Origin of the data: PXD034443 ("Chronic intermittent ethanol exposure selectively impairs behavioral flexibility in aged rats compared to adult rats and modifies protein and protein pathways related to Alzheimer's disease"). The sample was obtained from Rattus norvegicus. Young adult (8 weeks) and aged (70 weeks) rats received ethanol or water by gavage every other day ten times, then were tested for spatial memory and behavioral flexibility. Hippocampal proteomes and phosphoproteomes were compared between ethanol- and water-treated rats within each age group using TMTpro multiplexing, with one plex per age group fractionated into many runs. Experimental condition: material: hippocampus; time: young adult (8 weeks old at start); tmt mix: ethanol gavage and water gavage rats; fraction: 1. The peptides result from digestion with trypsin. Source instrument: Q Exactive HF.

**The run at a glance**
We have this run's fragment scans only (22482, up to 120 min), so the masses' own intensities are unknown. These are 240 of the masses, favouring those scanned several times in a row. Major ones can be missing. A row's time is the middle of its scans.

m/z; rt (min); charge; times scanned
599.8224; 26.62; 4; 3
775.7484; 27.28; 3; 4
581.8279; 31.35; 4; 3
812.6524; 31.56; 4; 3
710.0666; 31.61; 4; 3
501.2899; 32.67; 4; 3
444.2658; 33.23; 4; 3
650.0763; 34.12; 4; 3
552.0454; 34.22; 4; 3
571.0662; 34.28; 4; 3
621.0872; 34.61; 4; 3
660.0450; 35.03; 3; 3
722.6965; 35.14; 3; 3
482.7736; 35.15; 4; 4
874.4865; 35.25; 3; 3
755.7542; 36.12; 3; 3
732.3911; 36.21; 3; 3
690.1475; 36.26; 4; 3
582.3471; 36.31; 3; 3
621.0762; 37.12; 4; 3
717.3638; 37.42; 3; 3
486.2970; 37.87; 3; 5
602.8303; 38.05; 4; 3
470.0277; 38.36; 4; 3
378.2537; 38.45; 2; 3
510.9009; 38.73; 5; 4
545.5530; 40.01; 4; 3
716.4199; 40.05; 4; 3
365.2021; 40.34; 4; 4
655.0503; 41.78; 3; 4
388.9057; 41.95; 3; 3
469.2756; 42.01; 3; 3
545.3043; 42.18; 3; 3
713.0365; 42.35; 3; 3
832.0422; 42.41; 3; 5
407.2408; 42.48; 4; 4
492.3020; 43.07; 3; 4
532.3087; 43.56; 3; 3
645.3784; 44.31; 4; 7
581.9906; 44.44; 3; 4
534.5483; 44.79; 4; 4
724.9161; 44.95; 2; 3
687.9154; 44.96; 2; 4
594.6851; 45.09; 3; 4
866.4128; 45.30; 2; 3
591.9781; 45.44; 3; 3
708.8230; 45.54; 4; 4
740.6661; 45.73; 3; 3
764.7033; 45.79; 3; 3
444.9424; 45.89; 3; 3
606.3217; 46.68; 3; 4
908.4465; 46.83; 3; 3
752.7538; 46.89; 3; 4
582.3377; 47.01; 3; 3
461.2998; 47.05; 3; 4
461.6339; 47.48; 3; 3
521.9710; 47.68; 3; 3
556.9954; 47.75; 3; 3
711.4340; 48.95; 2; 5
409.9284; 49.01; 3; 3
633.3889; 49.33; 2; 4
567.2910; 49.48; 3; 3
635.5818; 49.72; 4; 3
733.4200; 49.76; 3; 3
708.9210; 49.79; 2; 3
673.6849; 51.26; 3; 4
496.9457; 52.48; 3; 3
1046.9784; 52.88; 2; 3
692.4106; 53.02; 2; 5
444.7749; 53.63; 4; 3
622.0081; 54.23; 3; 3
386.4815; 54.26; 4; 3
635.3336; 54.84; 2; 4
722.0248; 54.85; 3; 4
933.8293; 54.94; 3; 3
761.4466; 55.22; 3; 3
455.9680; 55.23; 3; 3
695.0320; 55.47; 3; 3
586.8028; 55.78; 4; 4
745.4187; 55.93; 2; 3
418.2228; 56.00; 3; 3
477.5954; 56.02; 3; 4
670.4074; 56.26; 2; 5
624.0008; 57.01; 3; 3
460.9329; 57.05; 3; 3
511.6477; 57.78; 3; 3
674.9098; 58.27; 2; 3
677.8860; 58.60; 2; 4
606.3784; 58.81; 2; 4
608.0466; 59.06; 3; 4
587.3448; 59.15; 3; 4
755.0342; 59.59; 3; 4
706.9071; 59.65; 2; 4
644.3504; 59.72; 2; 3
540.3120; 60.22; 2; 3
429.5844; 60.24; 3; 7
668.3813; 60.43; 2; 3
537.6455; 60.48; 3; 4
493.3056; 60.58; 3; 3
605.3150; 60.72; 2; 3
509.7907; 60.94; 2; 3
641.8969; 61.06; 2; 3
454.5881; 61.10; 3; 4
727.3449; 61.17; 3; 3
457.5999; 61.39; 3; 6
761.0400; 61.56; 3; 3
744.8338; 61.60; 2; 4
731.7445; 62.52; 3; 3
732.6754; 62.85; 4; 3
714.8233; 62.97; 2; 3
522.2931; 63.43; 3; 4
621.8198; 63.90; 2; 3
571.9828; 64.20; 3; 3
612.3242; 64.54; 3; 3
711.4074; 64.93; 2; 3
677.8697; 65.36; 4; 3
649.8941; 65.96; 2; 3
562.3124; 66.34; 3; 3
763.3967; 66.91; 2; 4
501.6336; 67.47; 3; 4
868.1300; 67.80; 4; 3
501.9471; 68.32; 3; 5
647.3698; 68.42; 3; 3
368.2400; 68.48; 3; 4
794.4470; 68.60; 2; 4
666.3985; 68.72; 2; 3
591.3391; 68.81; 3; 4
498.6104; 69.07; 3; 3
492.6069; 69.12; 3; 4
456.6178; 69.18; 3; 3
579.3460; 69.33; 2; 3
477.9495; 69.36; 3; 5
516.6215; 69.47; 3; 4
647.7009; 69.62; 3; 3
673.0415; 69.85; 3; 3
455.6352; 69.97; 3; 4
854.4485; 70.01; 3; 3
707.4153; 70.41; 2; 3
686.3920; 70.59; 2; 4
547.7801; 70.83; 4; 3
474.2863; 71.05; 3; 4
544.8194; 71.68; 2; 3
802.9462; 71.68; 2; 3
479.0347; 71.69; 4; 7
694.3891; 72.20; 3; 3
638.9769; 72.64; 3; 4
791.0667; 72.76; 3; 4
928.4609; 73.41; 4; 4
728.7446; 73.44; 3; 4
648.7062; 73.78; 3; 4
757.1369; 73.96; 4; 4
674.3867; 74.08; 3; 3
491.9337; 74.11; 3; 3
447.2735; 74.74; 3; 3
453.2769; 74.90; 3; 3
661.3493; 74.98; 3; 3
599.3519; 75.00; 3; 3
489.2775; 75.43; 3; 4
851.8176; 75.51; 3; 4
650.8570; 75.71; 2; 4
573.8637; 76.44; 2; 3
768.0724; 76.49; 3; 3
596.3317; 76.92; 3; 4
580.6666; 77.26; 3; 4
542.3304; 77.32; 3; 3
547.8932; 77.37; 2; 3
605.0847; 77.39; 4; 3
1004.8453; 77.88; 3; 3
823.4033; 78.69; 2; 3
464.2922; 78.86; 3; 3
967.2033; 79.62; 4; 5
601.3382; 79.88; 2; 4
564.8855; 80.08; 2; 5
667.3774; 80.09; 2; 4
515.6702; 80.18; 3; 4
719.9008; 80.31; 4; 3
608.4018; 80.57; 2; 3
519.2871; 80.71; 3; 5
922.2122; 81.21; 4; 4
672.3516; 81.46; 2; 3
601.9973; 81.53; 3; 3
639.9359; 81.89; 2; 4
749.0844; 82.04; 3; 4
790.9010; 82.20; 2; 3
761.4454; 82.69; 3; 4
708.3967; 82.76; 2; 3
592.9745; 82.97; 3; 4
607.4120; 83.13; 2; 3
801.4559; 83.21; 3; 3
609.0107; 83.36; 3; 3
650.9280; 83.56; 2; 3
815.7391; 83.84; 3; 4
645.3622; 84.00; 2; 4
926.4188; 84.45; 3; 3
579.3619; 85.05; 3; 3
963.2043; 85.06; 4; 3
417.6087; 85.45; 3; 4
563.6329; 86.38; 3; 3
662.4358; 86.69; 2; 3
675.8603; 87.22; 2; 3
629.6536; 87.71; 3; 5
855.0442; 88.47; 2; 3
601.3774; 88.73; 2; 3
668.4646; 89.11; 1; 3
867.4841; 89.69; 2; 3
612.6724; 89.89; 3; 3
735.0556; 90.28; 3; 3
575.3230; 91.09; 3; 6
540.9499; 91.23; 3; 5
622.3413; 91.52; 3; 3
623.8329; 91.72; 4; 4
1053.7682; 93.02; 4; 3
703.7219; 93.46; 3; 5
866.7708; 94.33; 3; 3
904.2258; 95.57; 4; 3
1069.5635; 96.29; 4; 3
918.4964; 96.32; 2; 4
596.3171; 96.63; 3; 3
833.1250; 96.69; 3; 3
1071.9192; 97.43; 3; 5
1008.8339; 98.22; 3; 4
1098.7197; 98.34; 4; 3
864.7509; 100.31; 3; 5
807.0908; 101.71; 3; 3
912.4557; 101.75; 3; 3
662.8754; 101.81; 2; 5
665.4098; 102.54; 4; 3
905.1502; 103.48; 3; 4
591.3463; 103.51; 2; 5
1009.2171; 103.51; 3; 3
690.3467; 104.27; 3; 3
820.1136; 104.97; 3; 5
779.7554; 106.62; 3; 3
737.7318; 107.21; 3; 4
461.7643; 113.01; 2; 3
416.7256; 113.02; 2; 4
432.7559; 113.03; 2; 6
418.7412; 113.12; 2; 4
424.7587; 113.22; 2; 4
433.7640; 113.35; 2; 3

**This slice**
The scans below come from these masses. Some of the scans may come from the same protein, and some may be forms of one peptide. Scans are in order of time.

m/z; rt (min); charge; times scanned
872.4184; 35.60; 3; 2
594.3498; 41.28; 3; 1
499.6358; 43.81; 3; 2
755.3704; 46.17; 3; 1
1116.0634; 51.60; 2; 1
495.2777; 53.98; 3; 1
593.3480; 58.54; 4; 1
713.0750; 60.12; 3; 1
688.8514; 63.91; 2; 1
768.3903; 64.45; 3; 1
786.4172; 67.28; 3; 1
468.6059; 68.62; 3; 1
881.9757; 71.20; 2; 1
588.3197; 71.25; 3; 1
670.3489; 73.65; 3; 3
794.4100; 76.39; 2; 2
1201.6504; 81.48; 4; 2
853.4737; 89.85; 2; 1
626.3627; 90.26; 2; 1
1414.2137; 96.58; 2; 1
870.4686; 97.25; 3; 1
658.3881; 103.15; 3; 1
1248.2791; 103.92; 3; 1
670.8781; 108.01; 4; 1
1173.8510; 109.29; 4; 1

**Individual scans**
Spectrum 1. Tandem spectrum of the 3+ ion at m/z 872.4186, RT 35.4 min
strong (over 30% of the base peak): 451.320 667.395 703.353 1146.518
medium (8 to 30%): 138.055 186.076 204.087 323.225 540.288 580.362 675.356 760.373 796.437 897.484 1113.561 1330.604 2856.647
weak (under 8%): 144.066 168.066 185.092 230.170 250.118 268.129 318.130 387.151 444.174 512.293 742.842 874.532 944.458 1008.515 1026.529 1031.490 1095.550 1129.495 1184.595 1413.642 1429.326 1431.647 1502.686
Ranked matches:
1) RTGGPAYGPSSDPSTASETESEK[+304.2071]	confident
Fragment ions: 1146.518 b12+, 667.395 y3+, 703.353 b7+, 451.320 y1+, 897.484 y5+, 796.437 y4+, 760.373 b8+, 580.362 y2+, 1113.561 y7+, 540.288 b6+, 1330.604 b14+, 675.356 a7+, 1502.686 b16+, 1413.642 b15-H2O+, 1031.490 b11+, 1095.550 y7-H2O+, 1431.647 b15+, 1026.529 y6+, 1129.495 b12-NH3+, 1184.595 y8+, 387.151 int(PSSD), 185.092 int(PS), 944.458 b10+, 512.293 a6+, 1008.515 y6-H2O+, 318.130 int(SET), 742.842 b16-H2O++

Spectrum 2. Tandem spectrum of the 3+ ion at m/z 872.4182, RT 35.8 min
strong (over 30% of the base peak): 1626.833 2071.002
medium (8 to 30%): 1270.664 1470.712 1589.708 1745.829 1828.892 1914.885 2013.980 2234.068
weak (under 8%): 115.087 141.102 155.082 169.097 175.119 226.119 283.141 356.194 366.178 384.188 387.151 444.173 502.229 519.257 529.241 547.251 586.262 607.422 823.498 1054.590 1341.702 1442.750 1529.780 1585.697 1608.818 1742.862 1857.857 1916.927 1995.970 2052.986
Ranked matches:
1) TGGPAYGPSSDPSTASETESEK[+304.2071]R	fairly confident
Fragment ions: 1608.818 y12-NH3+, 366.178 b5-H2O+, 384.188 b5+, 529.241 b6-H2O+, 519.257 a6+, 823.498 y4+, 607.422 y2+, 356.194 a5+, 586.262 b7-H2O+, 547.251 b6+, 175.119 y1+

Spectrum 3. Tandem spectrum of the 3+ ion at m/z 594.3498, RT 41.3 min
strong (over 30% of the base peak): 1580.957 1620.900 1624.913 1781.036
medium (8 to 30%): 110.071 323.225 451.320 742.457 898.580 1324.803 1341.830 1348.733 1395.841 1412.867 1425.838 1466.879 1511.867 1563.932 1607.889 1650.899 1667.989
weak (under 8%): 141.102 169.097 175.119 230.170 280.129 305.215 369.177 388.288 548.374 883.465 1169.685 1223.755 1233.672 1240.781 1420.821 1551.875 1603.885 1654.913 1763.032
Ranked matches:
1) [+42.0106]-ASPAATSVRPPRPK[+304.2071]	confident
Fragment ions: 1781.036 precursor+, 1580.957 y12+, 1667.989 y13+, 1395.841 y10-NH3+, 1563.932 y12-NH3+, 1412.867 y10+, 1466.879 y11-NH3+, 1324.803 y9-NH3+, 898.580 y5+, 742.457 y11++, 1341.830 y9+, 451.320 y1+, 1223.755 y8-NH3+, 548.374 y2+, 305.215 whole tag, 883.465 b9+, 369.177 b4+, 1233.672 b12+, 280.129 b3-H2O+, 1240.781 y8+

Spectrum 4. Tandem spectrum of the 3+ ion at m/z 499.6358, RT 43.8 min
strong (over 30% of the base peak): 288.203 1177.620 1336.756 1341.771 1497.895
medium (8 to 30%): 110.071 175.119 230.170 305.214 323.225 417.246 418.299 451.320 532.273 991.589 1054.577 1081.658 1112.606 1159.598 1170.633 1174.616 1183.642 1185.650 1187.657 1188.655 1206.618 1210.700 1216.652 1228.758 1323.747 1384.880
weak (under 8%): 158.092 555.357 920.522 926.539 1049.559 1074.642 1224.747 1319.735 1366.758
Ranked matches:
1) [+304.2071]-IK[+304.2071]DDEIR	leaning
2) [+304.2071]-LDK[+304.2071]DEIR	doubtful
Different peptides fit this precursor.
Fragment ions for the leading candidate: 288.203 y2+, 175.119 y1+, 532.273 y4+, 417.246 y3+, 418.299 b1+, 305.214 whole tag, 158.092 y1-NH3+

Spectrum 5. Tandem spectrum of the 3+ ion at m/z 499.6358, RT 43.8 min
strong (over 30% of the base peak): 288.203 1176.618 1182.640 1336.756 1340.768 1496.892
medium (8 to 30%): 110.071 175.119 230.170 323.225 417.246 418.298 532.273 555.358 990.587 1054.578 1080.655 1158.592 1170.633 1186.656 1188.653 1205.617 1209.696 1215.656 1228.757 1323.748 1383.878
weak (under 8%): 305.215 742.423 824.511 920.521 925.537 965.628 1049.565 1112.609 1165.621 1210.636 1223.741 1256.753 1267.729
Ranked matches:
1) [+304.2071]-IK[+304.2071]DDEIR	leaning
2) [+304.2071]-LDK[+304.2071]DEIR	doubtful
Different peptides fit this precursor.
Fragment ions for the leading candidate: 1496.892 precursor+, 288.203 y2+, 1209.696 b5+, 175.119 y1+, 532.273 y4+, 1080.655 b4+, 417.246 y3+, 418.298 b1+, 305.215 whole tag, 965.628 b3+

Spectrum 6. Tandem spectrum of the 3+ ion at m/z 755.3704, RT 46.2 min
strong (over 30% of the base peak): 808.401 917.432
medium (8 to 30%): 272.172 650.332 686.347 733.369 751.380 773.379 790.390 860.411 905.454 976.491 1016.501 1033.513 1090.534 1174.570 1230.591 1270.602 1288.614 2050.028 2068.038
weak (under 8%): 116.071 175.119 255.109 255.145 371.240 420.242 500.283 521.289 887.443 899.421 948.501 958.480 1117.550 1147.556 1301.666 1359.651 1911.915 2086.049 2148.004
Ranked matches:
1) [+304.2071]-DTETGPAGGGTVGSSGEEVPR	confident
Fragment ions: 917.432 y9+, 808.401 b5+, 790.390 b5-H2O+, 1016.501 y10+, 976.491 b7+, 1230.591 b11-H2O+, 650.332 b3+, 1288.614 y14+, 751.380 b4+, 860.411 y8+, 272.172 y2+, 733.369 b4-H2O+, 773.379 y7+, 686.347 y6+, 1033.513 b8+, 905.454 b6+, 1090.534 b9+, 1270.602 y14-H2O+, 1174.570 y12+, 1117.550 y11+, 371.240 y3+, 420.242 b1+, 958.480 b7-H2O+, 1147.556 b10+, 899.421 y9-H2O+, 948.501 a7+, 887.443 b6-H2O+, 500.283 y4+, 255.145 y2-NH3+, 521.289 b2+, 1359.651 y15+, 175.119 y1+

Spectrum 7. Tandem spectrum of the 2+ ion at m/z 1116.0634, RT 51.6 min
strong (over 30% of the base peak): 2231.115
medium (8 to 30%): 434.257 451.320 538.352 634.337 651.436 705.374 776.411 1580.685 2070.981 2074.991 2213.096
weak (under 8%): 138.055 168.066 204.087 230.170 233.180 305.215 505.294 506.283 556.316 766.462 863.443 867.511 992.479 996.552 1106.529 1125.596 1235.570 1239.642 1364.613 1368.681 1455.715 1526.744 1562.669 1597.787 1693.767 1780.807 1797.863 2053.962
Ranked matches:
1) [+304.2071]-EAEAASENEETDISK[+304.2071]	confident
Fragment ions: 2231.115 precursor+, 538.352 y2+, 776.411 b5+, 1580.685 b12+, 705.374 b4+, 634.337 b3+, 651.436 y3+, 434.257 b1+, 451.320 y1+, 1455.715 y10+, 867.511 y5+, 1364.613 b10+, 863.443 b6+, 1235.570 b9+, 1239.642 y8+, 992.479 b7+, 766.462 y4+, 996.552 y6+, 305.215 whole tag, 1526.744 y11+, 1693.767 b13+, 1597.787 y12+, 505.294 b2+, 1797.863 y14+, 1125.596 y7+, 1562.669 b12-H2O+, 1780.807 b14+, 1106.529 b8+, 1368.681 y9+

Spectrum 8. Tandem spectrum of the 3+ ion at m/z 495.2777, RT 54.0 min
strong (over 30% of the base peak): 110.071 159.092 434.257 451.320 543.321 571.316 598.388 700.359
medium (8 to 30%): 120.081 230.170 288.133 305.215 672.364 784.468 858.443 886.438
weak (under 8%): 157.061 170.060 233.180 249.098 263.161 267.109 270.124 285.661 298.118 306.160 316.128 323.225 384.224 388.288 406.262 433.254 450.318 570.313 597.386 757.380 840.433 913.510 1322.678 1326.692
Ranked matches:
1) [+304.2071]-EHNSNFK[+304.2071]	tentative
Fragment ions: 571.316 b2+, 434.257 b1+, 110.071 imm(H), 598.388 y2+, 451.320 y1+, 543.321 a2+, 120.081 imm(F), 886.438 b5+, 305.215 whole tag, 858.443 a5+, 406.262 a1+, 913.510 y5+, 316.128 int(NSN)

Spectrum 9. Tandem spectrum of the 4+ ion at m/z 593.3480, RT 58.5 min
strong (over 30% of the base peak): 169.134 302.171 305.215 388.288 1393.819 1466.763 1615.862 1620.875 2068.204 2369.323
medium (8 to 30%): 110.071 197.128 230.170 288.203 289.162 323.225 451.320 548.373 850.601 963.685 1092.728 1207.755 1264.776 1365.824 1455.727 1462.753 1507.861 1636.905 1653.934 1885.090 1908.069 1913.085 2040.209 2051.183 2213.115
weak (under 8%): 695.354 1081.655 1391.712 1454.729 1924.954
Ranked matches: unassigned

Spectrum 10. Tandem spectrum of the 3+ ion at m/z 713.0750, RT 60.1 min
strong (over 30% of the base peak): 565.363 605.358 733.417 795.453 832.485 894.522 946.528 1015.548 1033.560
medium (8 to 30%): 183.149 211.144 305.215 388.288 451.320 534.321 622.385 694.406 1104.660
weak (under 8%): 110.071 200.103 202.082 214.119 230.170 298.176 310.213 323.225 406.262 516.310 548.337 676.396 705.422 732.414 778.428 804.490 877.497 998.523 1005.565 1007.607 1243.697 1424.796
Ranked matches:
1) [+304.2071]-TQAQVNSPIVTENK[+304.2071]	confident
Fragment ions: 733.417 b4+, 795.453 y4+, 1033.560 b7+, 832.485 b5+, 565.363 y2+, 1015.548 b7-H2O+, 605.358 b3+, 946.528 b6+, 894.522 y5+, 694.406 y3+, 534.321 b2+, 183.149 int(PI-CO), 451.320 y1+, 1104.660 y7+, 211.144 int(PI), 305.215 whole tag, 202.082 int(NS), 1005.565 a7+, 1243.697 b9+, 406.262 b1+, 705.422 a4+, 310.213 int(PIV), 516.310 b2-H2O+, 1007.607 y6+, 778.428 y4-NH3+, 804.490 a5+, 298.176 int(SPI), 676.396 y3-H2O+, 200.103 int(QA), 214.119 int(VN), 548.337 y2-NH3+, 877.497 y5-NH3+

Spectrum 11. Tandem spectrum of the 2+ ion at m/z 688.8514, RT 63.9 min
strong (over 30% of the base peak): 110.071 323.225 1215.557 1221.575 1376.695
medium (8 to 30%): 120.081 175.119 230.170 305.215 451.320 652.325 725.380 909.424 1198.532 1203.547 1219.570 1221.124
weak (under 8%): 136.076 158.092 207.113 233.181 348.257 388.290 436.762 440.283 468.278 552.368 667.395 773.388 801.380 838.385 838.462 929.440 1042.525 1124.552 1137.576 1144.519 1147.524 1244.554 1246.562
Ranked matches:
1) [+304.2071]-YAGEIC[+57.0215]GFR	confident
Fragment ions: 1376.695 precursor+, 175.119 y1+, 305.215 whole tag, 120.081 imm(F), 725.380 b4+, 652.325 y5+, 909.424 y8+, 440.283 a1+, 136.076 imm(Y), 468.278 b1+, 838.462 b5+, 158.092 y1-NH3+, 838.385 y7+

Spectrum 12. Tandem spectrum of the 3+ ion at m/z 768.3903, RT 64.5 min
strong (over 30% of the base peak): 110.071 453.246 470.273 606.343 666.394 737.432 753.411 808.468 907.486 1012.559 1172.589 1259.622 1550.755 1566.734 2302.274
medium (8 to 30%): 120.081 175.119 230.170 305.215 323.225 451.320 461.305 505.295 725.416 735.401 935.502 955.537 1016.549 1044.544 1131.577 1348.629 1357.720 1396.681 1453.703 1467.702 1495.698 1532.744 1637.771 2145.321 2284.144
Ranked matches:
1) [+304.2071]-AETFPGHSC[+57.0215]GFAAPVPPTR	confident
Fragment ions: 1259.622 y12+, 110.071 imm(H), 753.411 b4+, 907.486 b6+, 1172.589 y11+, 666.394 y6+, 1550.755 y15+, 470.273 y4+, 1012.559 y10+, 808.468 y8+, 606.343 b3+, 737.432 y7+, 1566.734 b12+, 453.246 y4-NH3+, 1495.698 b11+, 1467.702 a11+, 1016.549 a7+, 120.081 imm(F), 1044.544 b7+, 1348.629 b10+, 1637.771 b13+, 1131.577 b8+, 1453.703 y14+, 725.416 a4+, 1396.681 y13+, 955.537 y9+, 305.215 whole tag, 505.295 b2+, 735.401 b4-H2O+, 175.119 y1+, 1532.744 y15-H2O+

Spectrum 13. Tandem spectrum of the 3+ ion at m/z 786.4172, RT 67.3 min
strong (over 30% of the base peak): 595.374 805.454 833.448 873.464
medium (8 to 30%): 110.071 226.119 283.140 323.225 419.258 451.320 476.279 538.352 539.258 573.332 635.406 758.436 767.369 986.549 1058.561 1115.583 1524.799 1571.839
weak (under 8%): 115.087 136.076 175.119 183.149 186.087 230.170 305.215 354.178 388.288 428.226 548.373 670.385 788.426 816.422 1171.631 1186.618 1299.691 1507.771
Ranked matches:
1) [+304.2071]-NGPPYPQGAGQLDYGSK[+304.2071]	confident
Fragment ions: 833.448 b5+, 805.454 a5+, 595.374 y3+, 873.464 y5+, 758.436 y4+, 476.279 b2+, 451.320 y1+, 986.549 y6+, 538.352 y2+, 573.332 b3+, 283.140 int(PQG), 226.119 int(PQ), 1115.583 b8+, 419.258 b1+, 1058.561 b7+, 539.258 int(PQGAGQ), 1524.799 y12+, 354.178 int(PQGA), 136.076 imm(Y), 816.422 b5-NH3+, 305.215 whole tag, 186.087 int(QG), 1171.631 y8+, 428.226 y5-H2O++, 1186.618 b9+, 670.385 b4+, 1299.691 y10+, 1507.771 y12-NH3+

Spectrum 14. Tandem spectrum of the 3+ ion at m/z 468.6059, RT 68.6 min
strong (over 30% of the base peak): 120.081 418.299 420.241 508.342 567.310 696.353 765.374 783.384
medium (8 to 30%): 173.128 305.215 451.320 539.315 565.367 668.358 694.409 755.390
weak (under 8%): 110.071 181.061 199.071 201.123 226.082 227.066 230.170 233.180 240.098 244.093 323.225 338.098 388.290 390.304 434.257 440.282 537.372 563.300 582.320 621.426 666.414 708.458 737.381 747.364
Ranked matches:
1) [+304.2071]-DFESLGK[+304.2071]	confident
Fragment ions: 508.342 y2+, 765.374 b4-H2O+, 696.353 b3+, 120.081 imm(F), 567.310 b2+, 783.384 b4+, 420.241 b1+, 451.320 y1+, 173.128 int(SL-CO), 305.215 whole tag, 755.390 a4+, 668.358 a3+, 539.315 a2+, 621.426 y3+, 708.458 y4+, 201.123 int(SL)

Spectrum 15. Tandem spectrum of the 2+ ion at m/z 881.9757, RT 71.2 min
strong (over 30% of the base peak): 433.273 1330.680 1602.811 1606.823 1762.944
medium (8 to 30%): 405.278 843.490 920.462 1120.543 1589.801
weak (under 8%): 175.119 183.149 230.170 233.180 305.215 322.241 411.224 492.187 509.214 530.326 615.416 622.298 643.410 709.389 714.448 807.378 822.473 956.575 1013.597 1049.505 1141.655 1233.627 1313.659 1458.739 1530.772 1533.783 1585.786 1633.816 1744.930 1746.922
Ranked matches:
1) [+304.2071]-QPIAEIGQIC[+57.0215]SSR	confident
Fragment ions: 1762.944 precursor+, 1330.680 y12+, 433.273 b1+, 1120.543 y10+, 405.278 a1+, 920.462 y8+, 843.490 b5+, 807.378 y7+, 305.215 whole tag, 1049.505 y9+, 643.410 b3+, 1313.659 y12-NH3+, 714.448 b4+, 1233.627 y11+, 175.119 y1+, 956.575 b6+, 411.224 int(PIAE), 1141.655 b8+, 509.214 y4+, 615.416 a3+, 492.187 y4-NH3+, 530.326 b2+, 622.298 y5+, 1013.597 b7+

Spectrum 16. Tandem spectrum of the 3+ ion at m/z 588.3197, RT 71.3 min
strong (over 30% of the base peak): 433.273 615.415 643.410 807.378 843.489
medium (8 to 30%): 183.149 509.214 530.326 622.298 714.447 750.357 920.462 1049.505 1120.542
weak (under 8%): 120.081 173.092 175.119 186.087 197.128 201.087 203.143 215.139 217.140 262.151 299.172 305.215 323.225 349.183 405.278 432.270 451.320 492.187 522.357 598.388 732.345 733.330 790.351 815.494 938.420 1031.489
The same neutral mass as scan 15, at another charge and at about the same time. The peaks in common include that scan's b5+, y1+, y4+, y5+, y7+, y8+, y9+ and y10+.
Ranked matches:
1) [+304.2071]-QPIAEIGQIC[+57.0215]SSR	confident
Fragment ions: 433.273 b1+, 807.378 y7+, 843.489 b5+, 615.415 a3+, 643.410 b3+, 1120.542 y10+, 714.447 b4+, 920.462 y8+, 509.214 y4+, 622.298 y5+, 1049.505 y9+, 750.357 y6+, 530.326 b2+, 790.351 y7-NH3+, 201.087 int(AE), 349.183 y3+, 186.087 int(GQ), 405.278 a1+, 175.119 y1+, 299.172 int(IGQ), 492.187 y4-NH3+, 305.215 whole tag, 815.494 a5+, 1031.489 y9-H2O+, 732.345 y6-H2O+, 733.330 y6-NH3+, 262.151 y2+, 173.092 int(AE-CO)

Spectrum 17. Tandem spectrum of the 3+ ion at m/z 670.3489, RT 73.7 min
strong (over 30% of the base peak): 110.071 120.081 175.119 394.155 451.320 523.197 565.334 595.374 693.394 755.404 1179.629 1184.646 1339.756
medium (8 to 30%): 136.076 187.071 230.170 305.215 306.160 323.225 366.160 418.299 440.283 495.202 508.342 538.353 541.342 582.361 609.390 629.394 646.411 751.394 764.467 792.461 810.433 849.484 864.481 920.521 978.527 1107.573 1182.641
Ranked matches:
1) [+304.2071]-LM[+15.9949]QVGEEFC[+57.0215]GSK[+304.2071]	confident
Fragment ions: 120.081 imm(F), 693.394 b3+, 451.320 y1+, 595.374 y3+, 565.334 b2+, 755.404 y4+, 792.461 b4+, 418.299 b1+, 538.353 y2+, 305.215 whole tag, 849.484 b5+, 629.394 b3-CH4SO+, 764.467 a4+, 1107.573 b7+, 978.527 b6+

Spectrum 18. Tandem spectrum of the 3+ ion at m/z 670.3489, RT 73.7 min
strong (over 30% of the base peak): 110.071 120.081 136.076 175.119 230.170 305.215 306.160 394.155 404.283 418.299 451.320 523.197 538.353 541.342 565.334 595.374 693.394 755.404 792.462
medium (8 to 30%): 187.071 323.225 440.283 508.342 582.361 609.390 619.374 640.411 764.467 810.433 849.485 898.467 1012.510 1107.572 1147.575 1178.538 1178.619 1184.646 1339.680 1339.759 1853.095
Same precursor as scan 17 and at about the same time. The peaks in common include scan 17's b3+, b4+, b5+, b7+, y1+, y2+, y3+ and y4+.
Ranked matches:
1) [+304.2071]-LM[+15.9949]QVGEEFC[+57.0215]GSK[+304.2071]	confident
Fragment ions: 120.081 imm(F), 693.394 b3+, 451.320 y1+, 595.374 y3+, 565.334 b2+, 418.299 b1+, 755.404 y4+, 792.462 b4+, 305.215 whole tag, 538.353 y2+, 849.485 b5+, 1107.572 b7+, 764.467 a4+

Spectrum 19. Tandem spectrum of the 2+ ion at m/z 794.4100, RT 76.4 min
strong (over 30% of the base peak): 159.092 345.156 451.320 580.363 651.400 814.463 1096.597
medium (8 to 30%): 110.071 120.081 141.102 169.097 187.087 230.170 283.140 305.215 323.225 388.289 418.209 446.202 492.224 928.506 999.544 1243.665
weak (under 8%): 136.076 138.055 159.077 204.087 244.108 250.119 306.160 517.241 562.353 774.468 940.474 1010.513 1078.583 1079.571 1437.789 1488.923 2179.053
Ranked matches:
1) TGWFPANYAEK[+304.2071]	confident
Fragment ions: 159.092 imm(W), 1096.597 y7+, 651.400 y3+, 345.156 b3+, 580.363 y2+, 451.320 y1+, 814.463 y4+, 928.506 y5+, 283.140 int(PAN), 999.544 y6+, 169.097 int(PA), 120.081 imm(F), 141.102 int(PA-CO), 492.224 b4+, 1243.665 y8+, 305.215 whole tag, 446.202 int(PANY), 244.108 int(GW), 1079.571 y7-NH3+, 562.353 y2-H2O+, 159.077 b2+, 1078.583 y7-H2O+, 136.076 imm(Y), 517.241 int(PANYA)

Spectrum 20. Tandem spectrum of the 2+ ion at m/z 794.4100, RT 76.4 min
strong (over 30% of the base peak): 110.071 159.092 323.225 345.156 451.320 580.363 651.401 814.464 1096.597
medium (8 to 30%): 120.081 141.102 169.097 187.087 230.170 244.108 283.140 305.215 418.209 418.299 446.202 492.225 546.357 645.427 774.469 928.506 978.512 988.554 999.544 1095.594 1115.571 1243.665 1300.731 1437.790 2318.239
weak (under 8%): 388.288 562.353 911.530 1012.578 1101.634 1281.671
The same precursor as scan 19 and at about the same time. Shared peaks include that scan's y1+, y2+, y3+, y4+, y5+, y6+, y7+ and y8+.
Ranked matches:
1) TGWFPANYAEK[+304.2071]	confident
Fragment ions: 159.092 imm(W), 1096.597 y7+, 651.401 y3+, 345.156 b3+, 451.320 y1+, 580.363 y2+, 814.464 y4+, 928.506 y5+, 283.140 int(PAN), 999.544 y6+, 169.097 int(PA), 305.215 whole tag, 492.225 b4+, 120.081 imm(F), 141.102 int(PA-CO), 1243.665 y8+, 446.202 int(PANY), 244.108 int(GW), 562.353 y2-H2O+

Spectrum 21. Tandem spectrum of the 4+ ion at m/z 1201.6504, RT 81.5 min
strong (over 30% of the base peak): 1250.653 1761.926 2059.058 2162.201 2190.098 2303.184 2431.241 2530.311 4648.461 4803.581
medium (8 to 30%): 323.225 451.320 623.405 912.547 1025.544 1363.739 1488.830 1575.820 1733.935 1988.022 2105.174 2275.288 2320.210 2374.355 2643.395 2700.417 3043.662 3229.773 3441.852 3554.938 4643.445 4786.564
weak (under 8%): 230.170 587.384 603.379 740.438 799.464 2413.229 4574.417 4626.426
Ranked matches:
1) [+304.2071]-SGRAQVHVSEEGSEPEAMLQVLGPK[+304.2071]PDLPQGTEDTAK[+304.2071] picked at isotope +3	fairly confident
Fragment ions: 2162.201 y15+, 1250.653 y9+, 1575.820 y12+, 2105.174 y14+, 2275.288 y16+, 1363.739 y10+, 623.405 y3+, 3043.662 y23+, 1025.544 y7+, 2374.355 y17+, 451.320 y1+, 587.384 int(GPK[+304.2071])

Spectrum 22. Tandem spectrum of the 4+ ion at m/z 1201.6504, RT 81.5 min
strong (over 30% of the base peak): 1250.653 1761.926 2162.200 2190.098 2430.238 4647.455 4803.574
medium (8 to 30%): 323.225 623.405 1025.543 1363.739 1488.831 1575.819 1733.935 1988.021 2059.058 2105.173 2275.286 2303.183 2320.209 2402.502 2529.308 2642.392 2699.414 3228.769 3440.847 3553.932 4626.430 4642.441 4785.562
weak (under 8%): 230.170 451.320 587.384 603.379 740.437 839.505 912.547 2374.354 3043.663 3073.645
Ranked matches:
1) [+304.2071]-SGRAQVHVSEEGSEPEAMLQVLGPK[+304.2071]PDLPQGTEDTAK[+304.2071] picked at isotope +3	fairly confident
Fragment ions: 2162.200 y15+, 1250.653 y9+, 2105.173 y14+, 1575.819 y12+, 2275.286 y16+, 1363.739 y10+, 623.405 y3+, 1025.543 y7+, 451.320 y1+, 3043.663 y23+, 2374.354 y17+, 587.384 int(GPK[+304.2071])

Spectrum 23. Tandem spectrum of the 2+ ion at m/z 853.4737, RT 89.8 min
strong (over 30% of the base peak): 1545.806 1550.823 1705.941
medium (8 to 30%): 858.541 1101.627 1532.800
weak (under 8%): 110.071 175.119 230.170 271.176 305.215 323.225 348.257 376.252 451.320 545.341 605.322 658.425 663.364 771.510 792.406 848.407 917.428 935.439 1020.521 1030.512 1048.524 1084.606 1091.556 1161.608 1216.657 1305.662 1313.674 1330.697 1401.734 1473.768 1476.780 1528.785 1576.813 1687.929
Ranked matches:
1) [+304.2071]-ANDQDSLISGILR	confident
Fragment ions: 1705.941 precursor+, 858.541 y8+, 1101.627 y10+, 848.407 b5+, 175.119 y1+, 1330.697 y12+, 605.322 b3+, 1048.524 b7+, 935.439 b6+, 376.252 b1+, 1084.606 y10-NH3+, 1030.512 b7-H2O+, 348.257 a1+, 1161.608 b8+, 545.341 y5+, 305.215 whole tag, 1216.657 y11+, 1305.662 b10+, 917.428 b6-H2O+, 271.176 y2-NH3+, 771.510 y7+, 1313.674 y12-NH3+, 658.425 y6+

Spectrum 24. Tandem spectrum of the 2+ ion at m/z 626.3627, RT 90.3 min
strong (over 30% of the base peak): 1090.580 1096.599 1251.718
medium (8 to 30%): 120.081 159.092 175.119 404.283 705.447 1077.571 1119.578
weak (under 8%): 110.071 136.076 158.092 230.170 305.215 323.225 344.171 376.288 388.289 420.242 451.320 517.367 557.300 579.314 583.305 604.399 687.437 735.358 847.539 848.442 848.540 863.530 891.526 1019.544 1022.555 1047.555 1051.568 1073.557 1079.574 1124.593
Ranked matches:
1) [+304.2071]-VLSTWWR	confident
Fragment ions: 1251.718 precursor+, 159.092 imm(W), 175.119 y1+, 404.283 b1+, 705.447 b4+, 848.442 y6+, 344.171 y2-NH3+, 305.215 whole tag, 376.288 a1+, 687.437 b4-H2O+, 604.399 b3+, 891.526 b5+, 517.367 b2+, 863.530 a5+, 735.358 y5+, 158.092 y1-NH3+

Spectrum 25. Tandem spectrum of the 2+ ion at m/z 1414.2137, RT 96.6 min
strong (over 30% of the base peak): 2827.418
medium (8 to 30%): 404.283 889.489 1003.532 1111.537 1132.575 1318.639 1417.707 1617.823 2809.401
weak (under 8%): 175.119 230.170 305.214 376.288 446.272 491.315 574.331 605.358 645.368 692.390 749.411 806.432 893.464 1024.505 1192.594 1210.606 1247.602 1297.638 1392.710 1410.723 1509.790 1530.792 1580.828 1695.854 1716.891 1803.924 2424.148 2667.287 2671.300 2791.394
Ranked matches:
1) [+304.2071]-VSNSGGSMSVSLVADENPFAQSALR	confident
Fragment ions: 2827.418 precursor+, 1132.575 y10+, 1318.639 y12+, 404.283 b1+, 889.489 y8+, 1617.823 y15+, 1003.532 y9+, 1417.707 y13+, 1111.537 b9+, 1210.606 b10+, 1247.602 y11+, 1509.790 b13+, 1024.505 b8+, 1297.638 b11+, 376.288 a1+, 893.464 b7+, 1803.924 y17+, 605.358 b3+, 1530.792 y14+, 692.390 b4+, 175.119 y1+, 1410.723 b12+, 1392.710 b12-H2O+, 1695.854 b15+, 1192.594 b10-H2O+, 491.315 b2+, 806.432 b6+, 645.368 y6+, 1716.891 y16+, 305.214 whole tag, 749.411 b5+, 574.331 y5+, 446.272 y4+, 2424.148 y24+, 1580.828 b14+

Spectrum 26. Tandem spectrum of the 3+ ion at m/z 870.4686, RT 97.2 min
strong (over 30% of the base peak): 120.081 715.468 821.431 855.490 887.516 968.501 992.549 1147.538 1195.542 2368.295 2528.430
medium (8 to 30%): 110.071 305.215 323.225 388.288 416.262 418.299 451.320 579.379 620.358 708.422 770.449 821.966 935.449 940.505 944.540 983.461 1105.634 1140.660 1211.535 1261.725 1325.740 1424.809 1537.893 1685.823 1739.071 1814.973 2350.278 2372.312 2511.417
Ranked matches: not identified

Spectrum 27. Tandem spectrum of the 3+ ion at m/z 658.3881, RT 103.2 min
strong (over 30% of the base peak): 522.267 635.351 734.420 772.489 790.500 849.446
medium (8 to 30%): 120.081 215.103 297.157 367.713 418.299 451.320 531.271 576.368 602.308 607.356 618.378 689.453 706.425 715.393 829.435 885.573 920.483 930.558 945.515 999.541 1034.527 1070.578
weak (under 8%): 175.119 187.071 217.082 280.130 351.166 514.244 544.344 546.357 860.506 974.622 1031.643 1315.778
Ranked matches:
1) [+304.2071]-ISALTIAGLNIAPC[+57.0215]VR	confident
Fragment ions: 790.500 b5+, 772.489 b5-H2O+, 602.308 y5+, 829.435 y7+, 531.271 y4+, 689.453 b4+, 999.541 y9+, 576.368 b3+, 885.573 b6-H2O+, 418.299 b1+, 715.393 y6+, 1070.578 y10+, 974.622 b7+, 1031.643 b8+, 514.244 y4-NH3+, 175.119 y1+

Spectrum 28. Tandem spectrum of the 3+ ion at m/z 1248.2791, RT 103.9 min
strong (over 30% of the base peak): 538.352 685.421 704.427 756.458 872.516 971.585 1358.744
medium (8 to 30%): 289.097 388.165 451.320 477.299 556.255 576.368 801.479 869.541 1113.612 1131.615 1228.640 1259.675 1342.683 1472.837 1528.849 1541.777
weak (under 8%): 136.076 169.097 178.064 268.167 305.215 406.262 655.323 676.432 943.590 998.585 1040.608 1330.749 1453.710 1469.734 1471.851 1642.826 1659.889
Ranked matches:
1) [+304.2071]-TAVQPAVC[+57.0215]QVIGMYDYTAQNDDELAFSK[+304.2071]	fairly confident
Fragment ions: 704.427 b4+, 971.585 b7+, 1358.744 b10+, 872.516 b6+, 685.421 y3+, 756.458 y4+, 538.352 y2+, 576.368 b3+, 1259.675 b9+, 1131.615 b8+, 451.320 y1+, 1342.683 y9+, 869.541 y5+, 289.097 int(C[+57.0215]Q), 388.165 int(VC[+57.0215]Q), 1528.849 b12+, 1541.777 y11+, 801.479 b5+, 556.255 int(PAVC[+57.0215]Q), 1113.612 y7+, 477.299 b2+, 1228.640 y8+, 998.585 y6+, 1642.826 y12+, 655.323 int(PAVC[+57.0215]QV), 943.590 a7+, 268.167 int(PAV), 136.076 imm(Y), 1453.710 y10-NH3+, 406.262 b1+, 169.097 int(PA), 676.432 a4+, 1659.889 b13+, 1330.749 a10+, 305.215 whole tag

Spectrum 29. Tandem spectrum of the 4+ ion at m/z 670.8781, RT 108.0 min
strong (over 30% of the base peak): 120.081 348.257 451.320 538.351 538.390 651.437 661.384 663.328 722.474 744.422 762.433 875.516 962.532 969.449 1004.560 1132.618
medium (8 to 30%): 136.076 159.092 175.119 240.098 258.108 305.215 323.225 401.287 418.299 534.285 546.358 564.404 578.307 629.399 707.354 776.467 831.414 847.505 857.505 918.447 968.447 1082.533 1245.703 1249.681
Ranked matches:
1) [+304.2071]-LQDTLEQIEEQLDVALSK[+304.2071]	confident
Fragment ions: 538.351 y2+, 451.320 y1+, 762.433 b4+, 875.516 b5+, 1004.560 b6+, 651.437 y3+, 744.422 b4-H2O+, 661.384 b3+, 1132.618 b7+, 722.474 y4+, 305.215 whole tag, 418.299 b1+, 1245.703 b8+, 546.358 b2+, 857.505 b5-H2O+, 240.098 int(EQ-H2O), 258.108 int(EQ)

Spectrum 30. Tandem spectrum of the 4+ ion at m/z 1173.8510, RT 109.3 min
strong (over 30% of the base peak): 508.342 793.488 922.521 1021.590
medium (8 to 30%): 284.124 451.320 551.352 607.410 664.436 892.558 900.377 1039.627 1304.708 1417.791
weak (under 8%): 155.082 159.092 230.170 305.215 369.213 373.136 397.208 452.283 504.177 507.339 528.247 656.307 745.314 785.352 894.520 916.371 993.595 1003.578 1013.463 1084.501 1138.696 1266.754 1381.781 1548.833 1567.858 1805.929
Ranked matches:
1) [+304.2071]-FVIEEVPGELMQEDLATDDVM[+15.9949]LLDTWDQVFVWVGK[+304.2071] picked at isotope +1	fairly confident
Fragment ions: 1021.590 b6+, 508.342 y2+, 922.521 b5+, 607.410 y3+, 1039.627 y6+, 892.558 y5+, 664.436 b3+, 1304.708 b9+, 284.124 int(PGE), 1417.791 b10+, 451.320 y1+, 551.352 b2+, 397.208 int(PGEL), 159.092 imm(W), 1548.833 b11+, 656.307 int(PGELMQ), 452.283 b1+, 993.595 a6+, 1138.696 y7+, 1381.781 y9+, 1805.929 b13+, 1003.578 b6-H2O+, 528.247 int(PGELM), 373.136 int(QED), 1567.858 y10+, 155.082 int(PG), 1266.754 y8+, 504.177 int(MQED), 305.215 whole tag

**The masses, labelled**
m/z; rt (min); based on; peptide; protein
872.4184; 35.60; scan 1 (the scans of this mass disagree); RTGGPAYGPSSDPSTASETESEK[+304.2071]; Fxr2
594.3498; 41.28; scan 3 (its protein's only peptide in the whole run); [+42.0106]-ASPAATSVRPPRPK[+304.2071]; Prkrip1 (rests on one peptide)
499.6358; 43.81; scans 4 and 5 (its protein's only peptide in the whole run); [+304.2071]-IK[+304.2071]DDEIR (uncertain); Tmem63b, if the peptide is right (rests on one peptide)
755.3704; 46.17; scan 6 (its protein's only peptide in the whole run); [+304.2071]-DTETGPAGGGTVGSSGEEVPR; Mtss2 (rests on one peptide)
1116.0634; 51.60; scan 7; [+304.2071]-EAEAASENEETDISK[+304.2071]; Fryl
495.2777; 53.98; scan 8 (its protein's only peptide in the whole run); [+304.2071]-EHNSNFK[+304.2071] (only a guess); Sgcb, if the peptide is right (rests on one peptide)
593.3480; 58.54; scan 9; unassigned; -
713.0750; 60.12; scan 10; [+304.2071]-TQAQVNSPIVTENK[+304.2071]; Arhgap32
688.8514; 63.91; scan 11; [+304.2071]-YAGEIC[+57.0215]GFR; Clstn3
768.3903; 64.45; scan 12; [+304.2071]-AETFPGHSC[+57.0215]GFAAPVPPTR; Arhgap32
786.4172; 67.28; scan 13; [+304.2071]-NGPPYPQGAGQLDYGSK[+304.2071]; Arhgap32
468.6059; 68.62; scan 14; [+304.2071]-DFESLGK[+304.2071]; Clstn3
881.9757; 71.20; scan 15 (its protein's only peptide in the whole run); [+304.2071]-QPIAEIGQIC[+57.0215]SSR; Nfs1 (rests on one peptide)
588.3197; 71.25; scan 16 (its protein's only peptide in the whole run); [+304.2071]-QPIAEIGQIC[+57.0215]SSR; Nfs1 (rests on one peptide)
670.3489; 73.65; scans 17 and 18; [+304.2071]-LM[+15.9949]QVGEEFC[+57.0215]GSK[+304.2071]; Vps50
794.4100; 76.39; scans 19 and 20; TGWFPANYAEK[+304.2071]; Itsn1
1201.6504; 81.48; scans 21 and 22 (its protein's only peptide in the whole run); [+304.2071]-SGRAQVHVSEEGSEPEAMLQVLGPK[+304.2071]PDLPQGTEDTAK[+304.2071] picked at isotope +3; Gsn (rests on one peptide)
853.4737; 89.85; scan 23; [+304.2071]-ANDQDSLISGILR; Tbc1d15
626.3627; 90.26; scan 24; [+304.2071]-VLSTWWR; Arhgap32
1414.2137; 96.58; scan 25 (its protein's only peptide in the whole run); [+304.2071]-VSNSGGSMSVSLVADENPFAQSALR; Gsn (rests on one peptide)
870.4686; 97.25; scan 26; unassigned; -
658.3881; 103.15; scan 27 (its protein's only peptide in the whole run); [+304.2071]-ISALTIAGLNIAPC[+57.0215]VR; Myrip (rests on one peptide)
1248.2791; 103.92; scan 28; [+304.2071]-TAVQPAVC[+57.0215]QVIGMYDYTAQNDDELAFSK[+304.2071]; Itsn1
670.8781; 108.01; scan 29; [+304.2071]-LQDTLEQIEEQLDVALSK[+304.2071]; Vps50
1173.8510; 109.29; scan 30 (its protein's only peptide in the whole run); [+304.2071]-FVIEEVPGELMQEDLATDDVM[+15.9949]LLDTWDQVFVWVGK[+304.2071] picked at isotope +1; Gsn (rests on one peptide)

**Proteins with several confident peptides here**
- Scans 1 and 2: 2 peptides of FMR1 autosomal homolog 2 (Fxr2, A0A8J8YNR6). These scans cover residues 513-536 of its 749 residues.
- Scans 10, 12, 13 and 24: 4 peptides of Rho GTPase activating protein 32 (Arhgap32, A0ABK0LN08). These scans cover residues 320-326, 632-645, 1426-1444 and 1919-1935 of its 2112 residues.
- Scans 11 and 14: 2 peptides of Calsyntenin-3 (Clstn3, Q8R553). These scans cover residues 61-69 and 558-564 of its 957 residues.
- Scans 17, 18 and 29: 2 peptides of Syndetin (Vps50, F1LSG8). These scans cover residues 226-243 and 422-433 of its 964 residues.
- Scans 19, 20 and 28: 2 peptides of Intersectin-1 (Itsn1, Q9WVE9). These scans cover residues 785-795 and 1143-1170 of its 1713 residues.
- Scans 21, 22, 25 and 30: 3 peptides of Gelsolin (Gsn, Q68FP1). These scans cover residues 251-287, 301-325 and 677-711 of its 780 residues.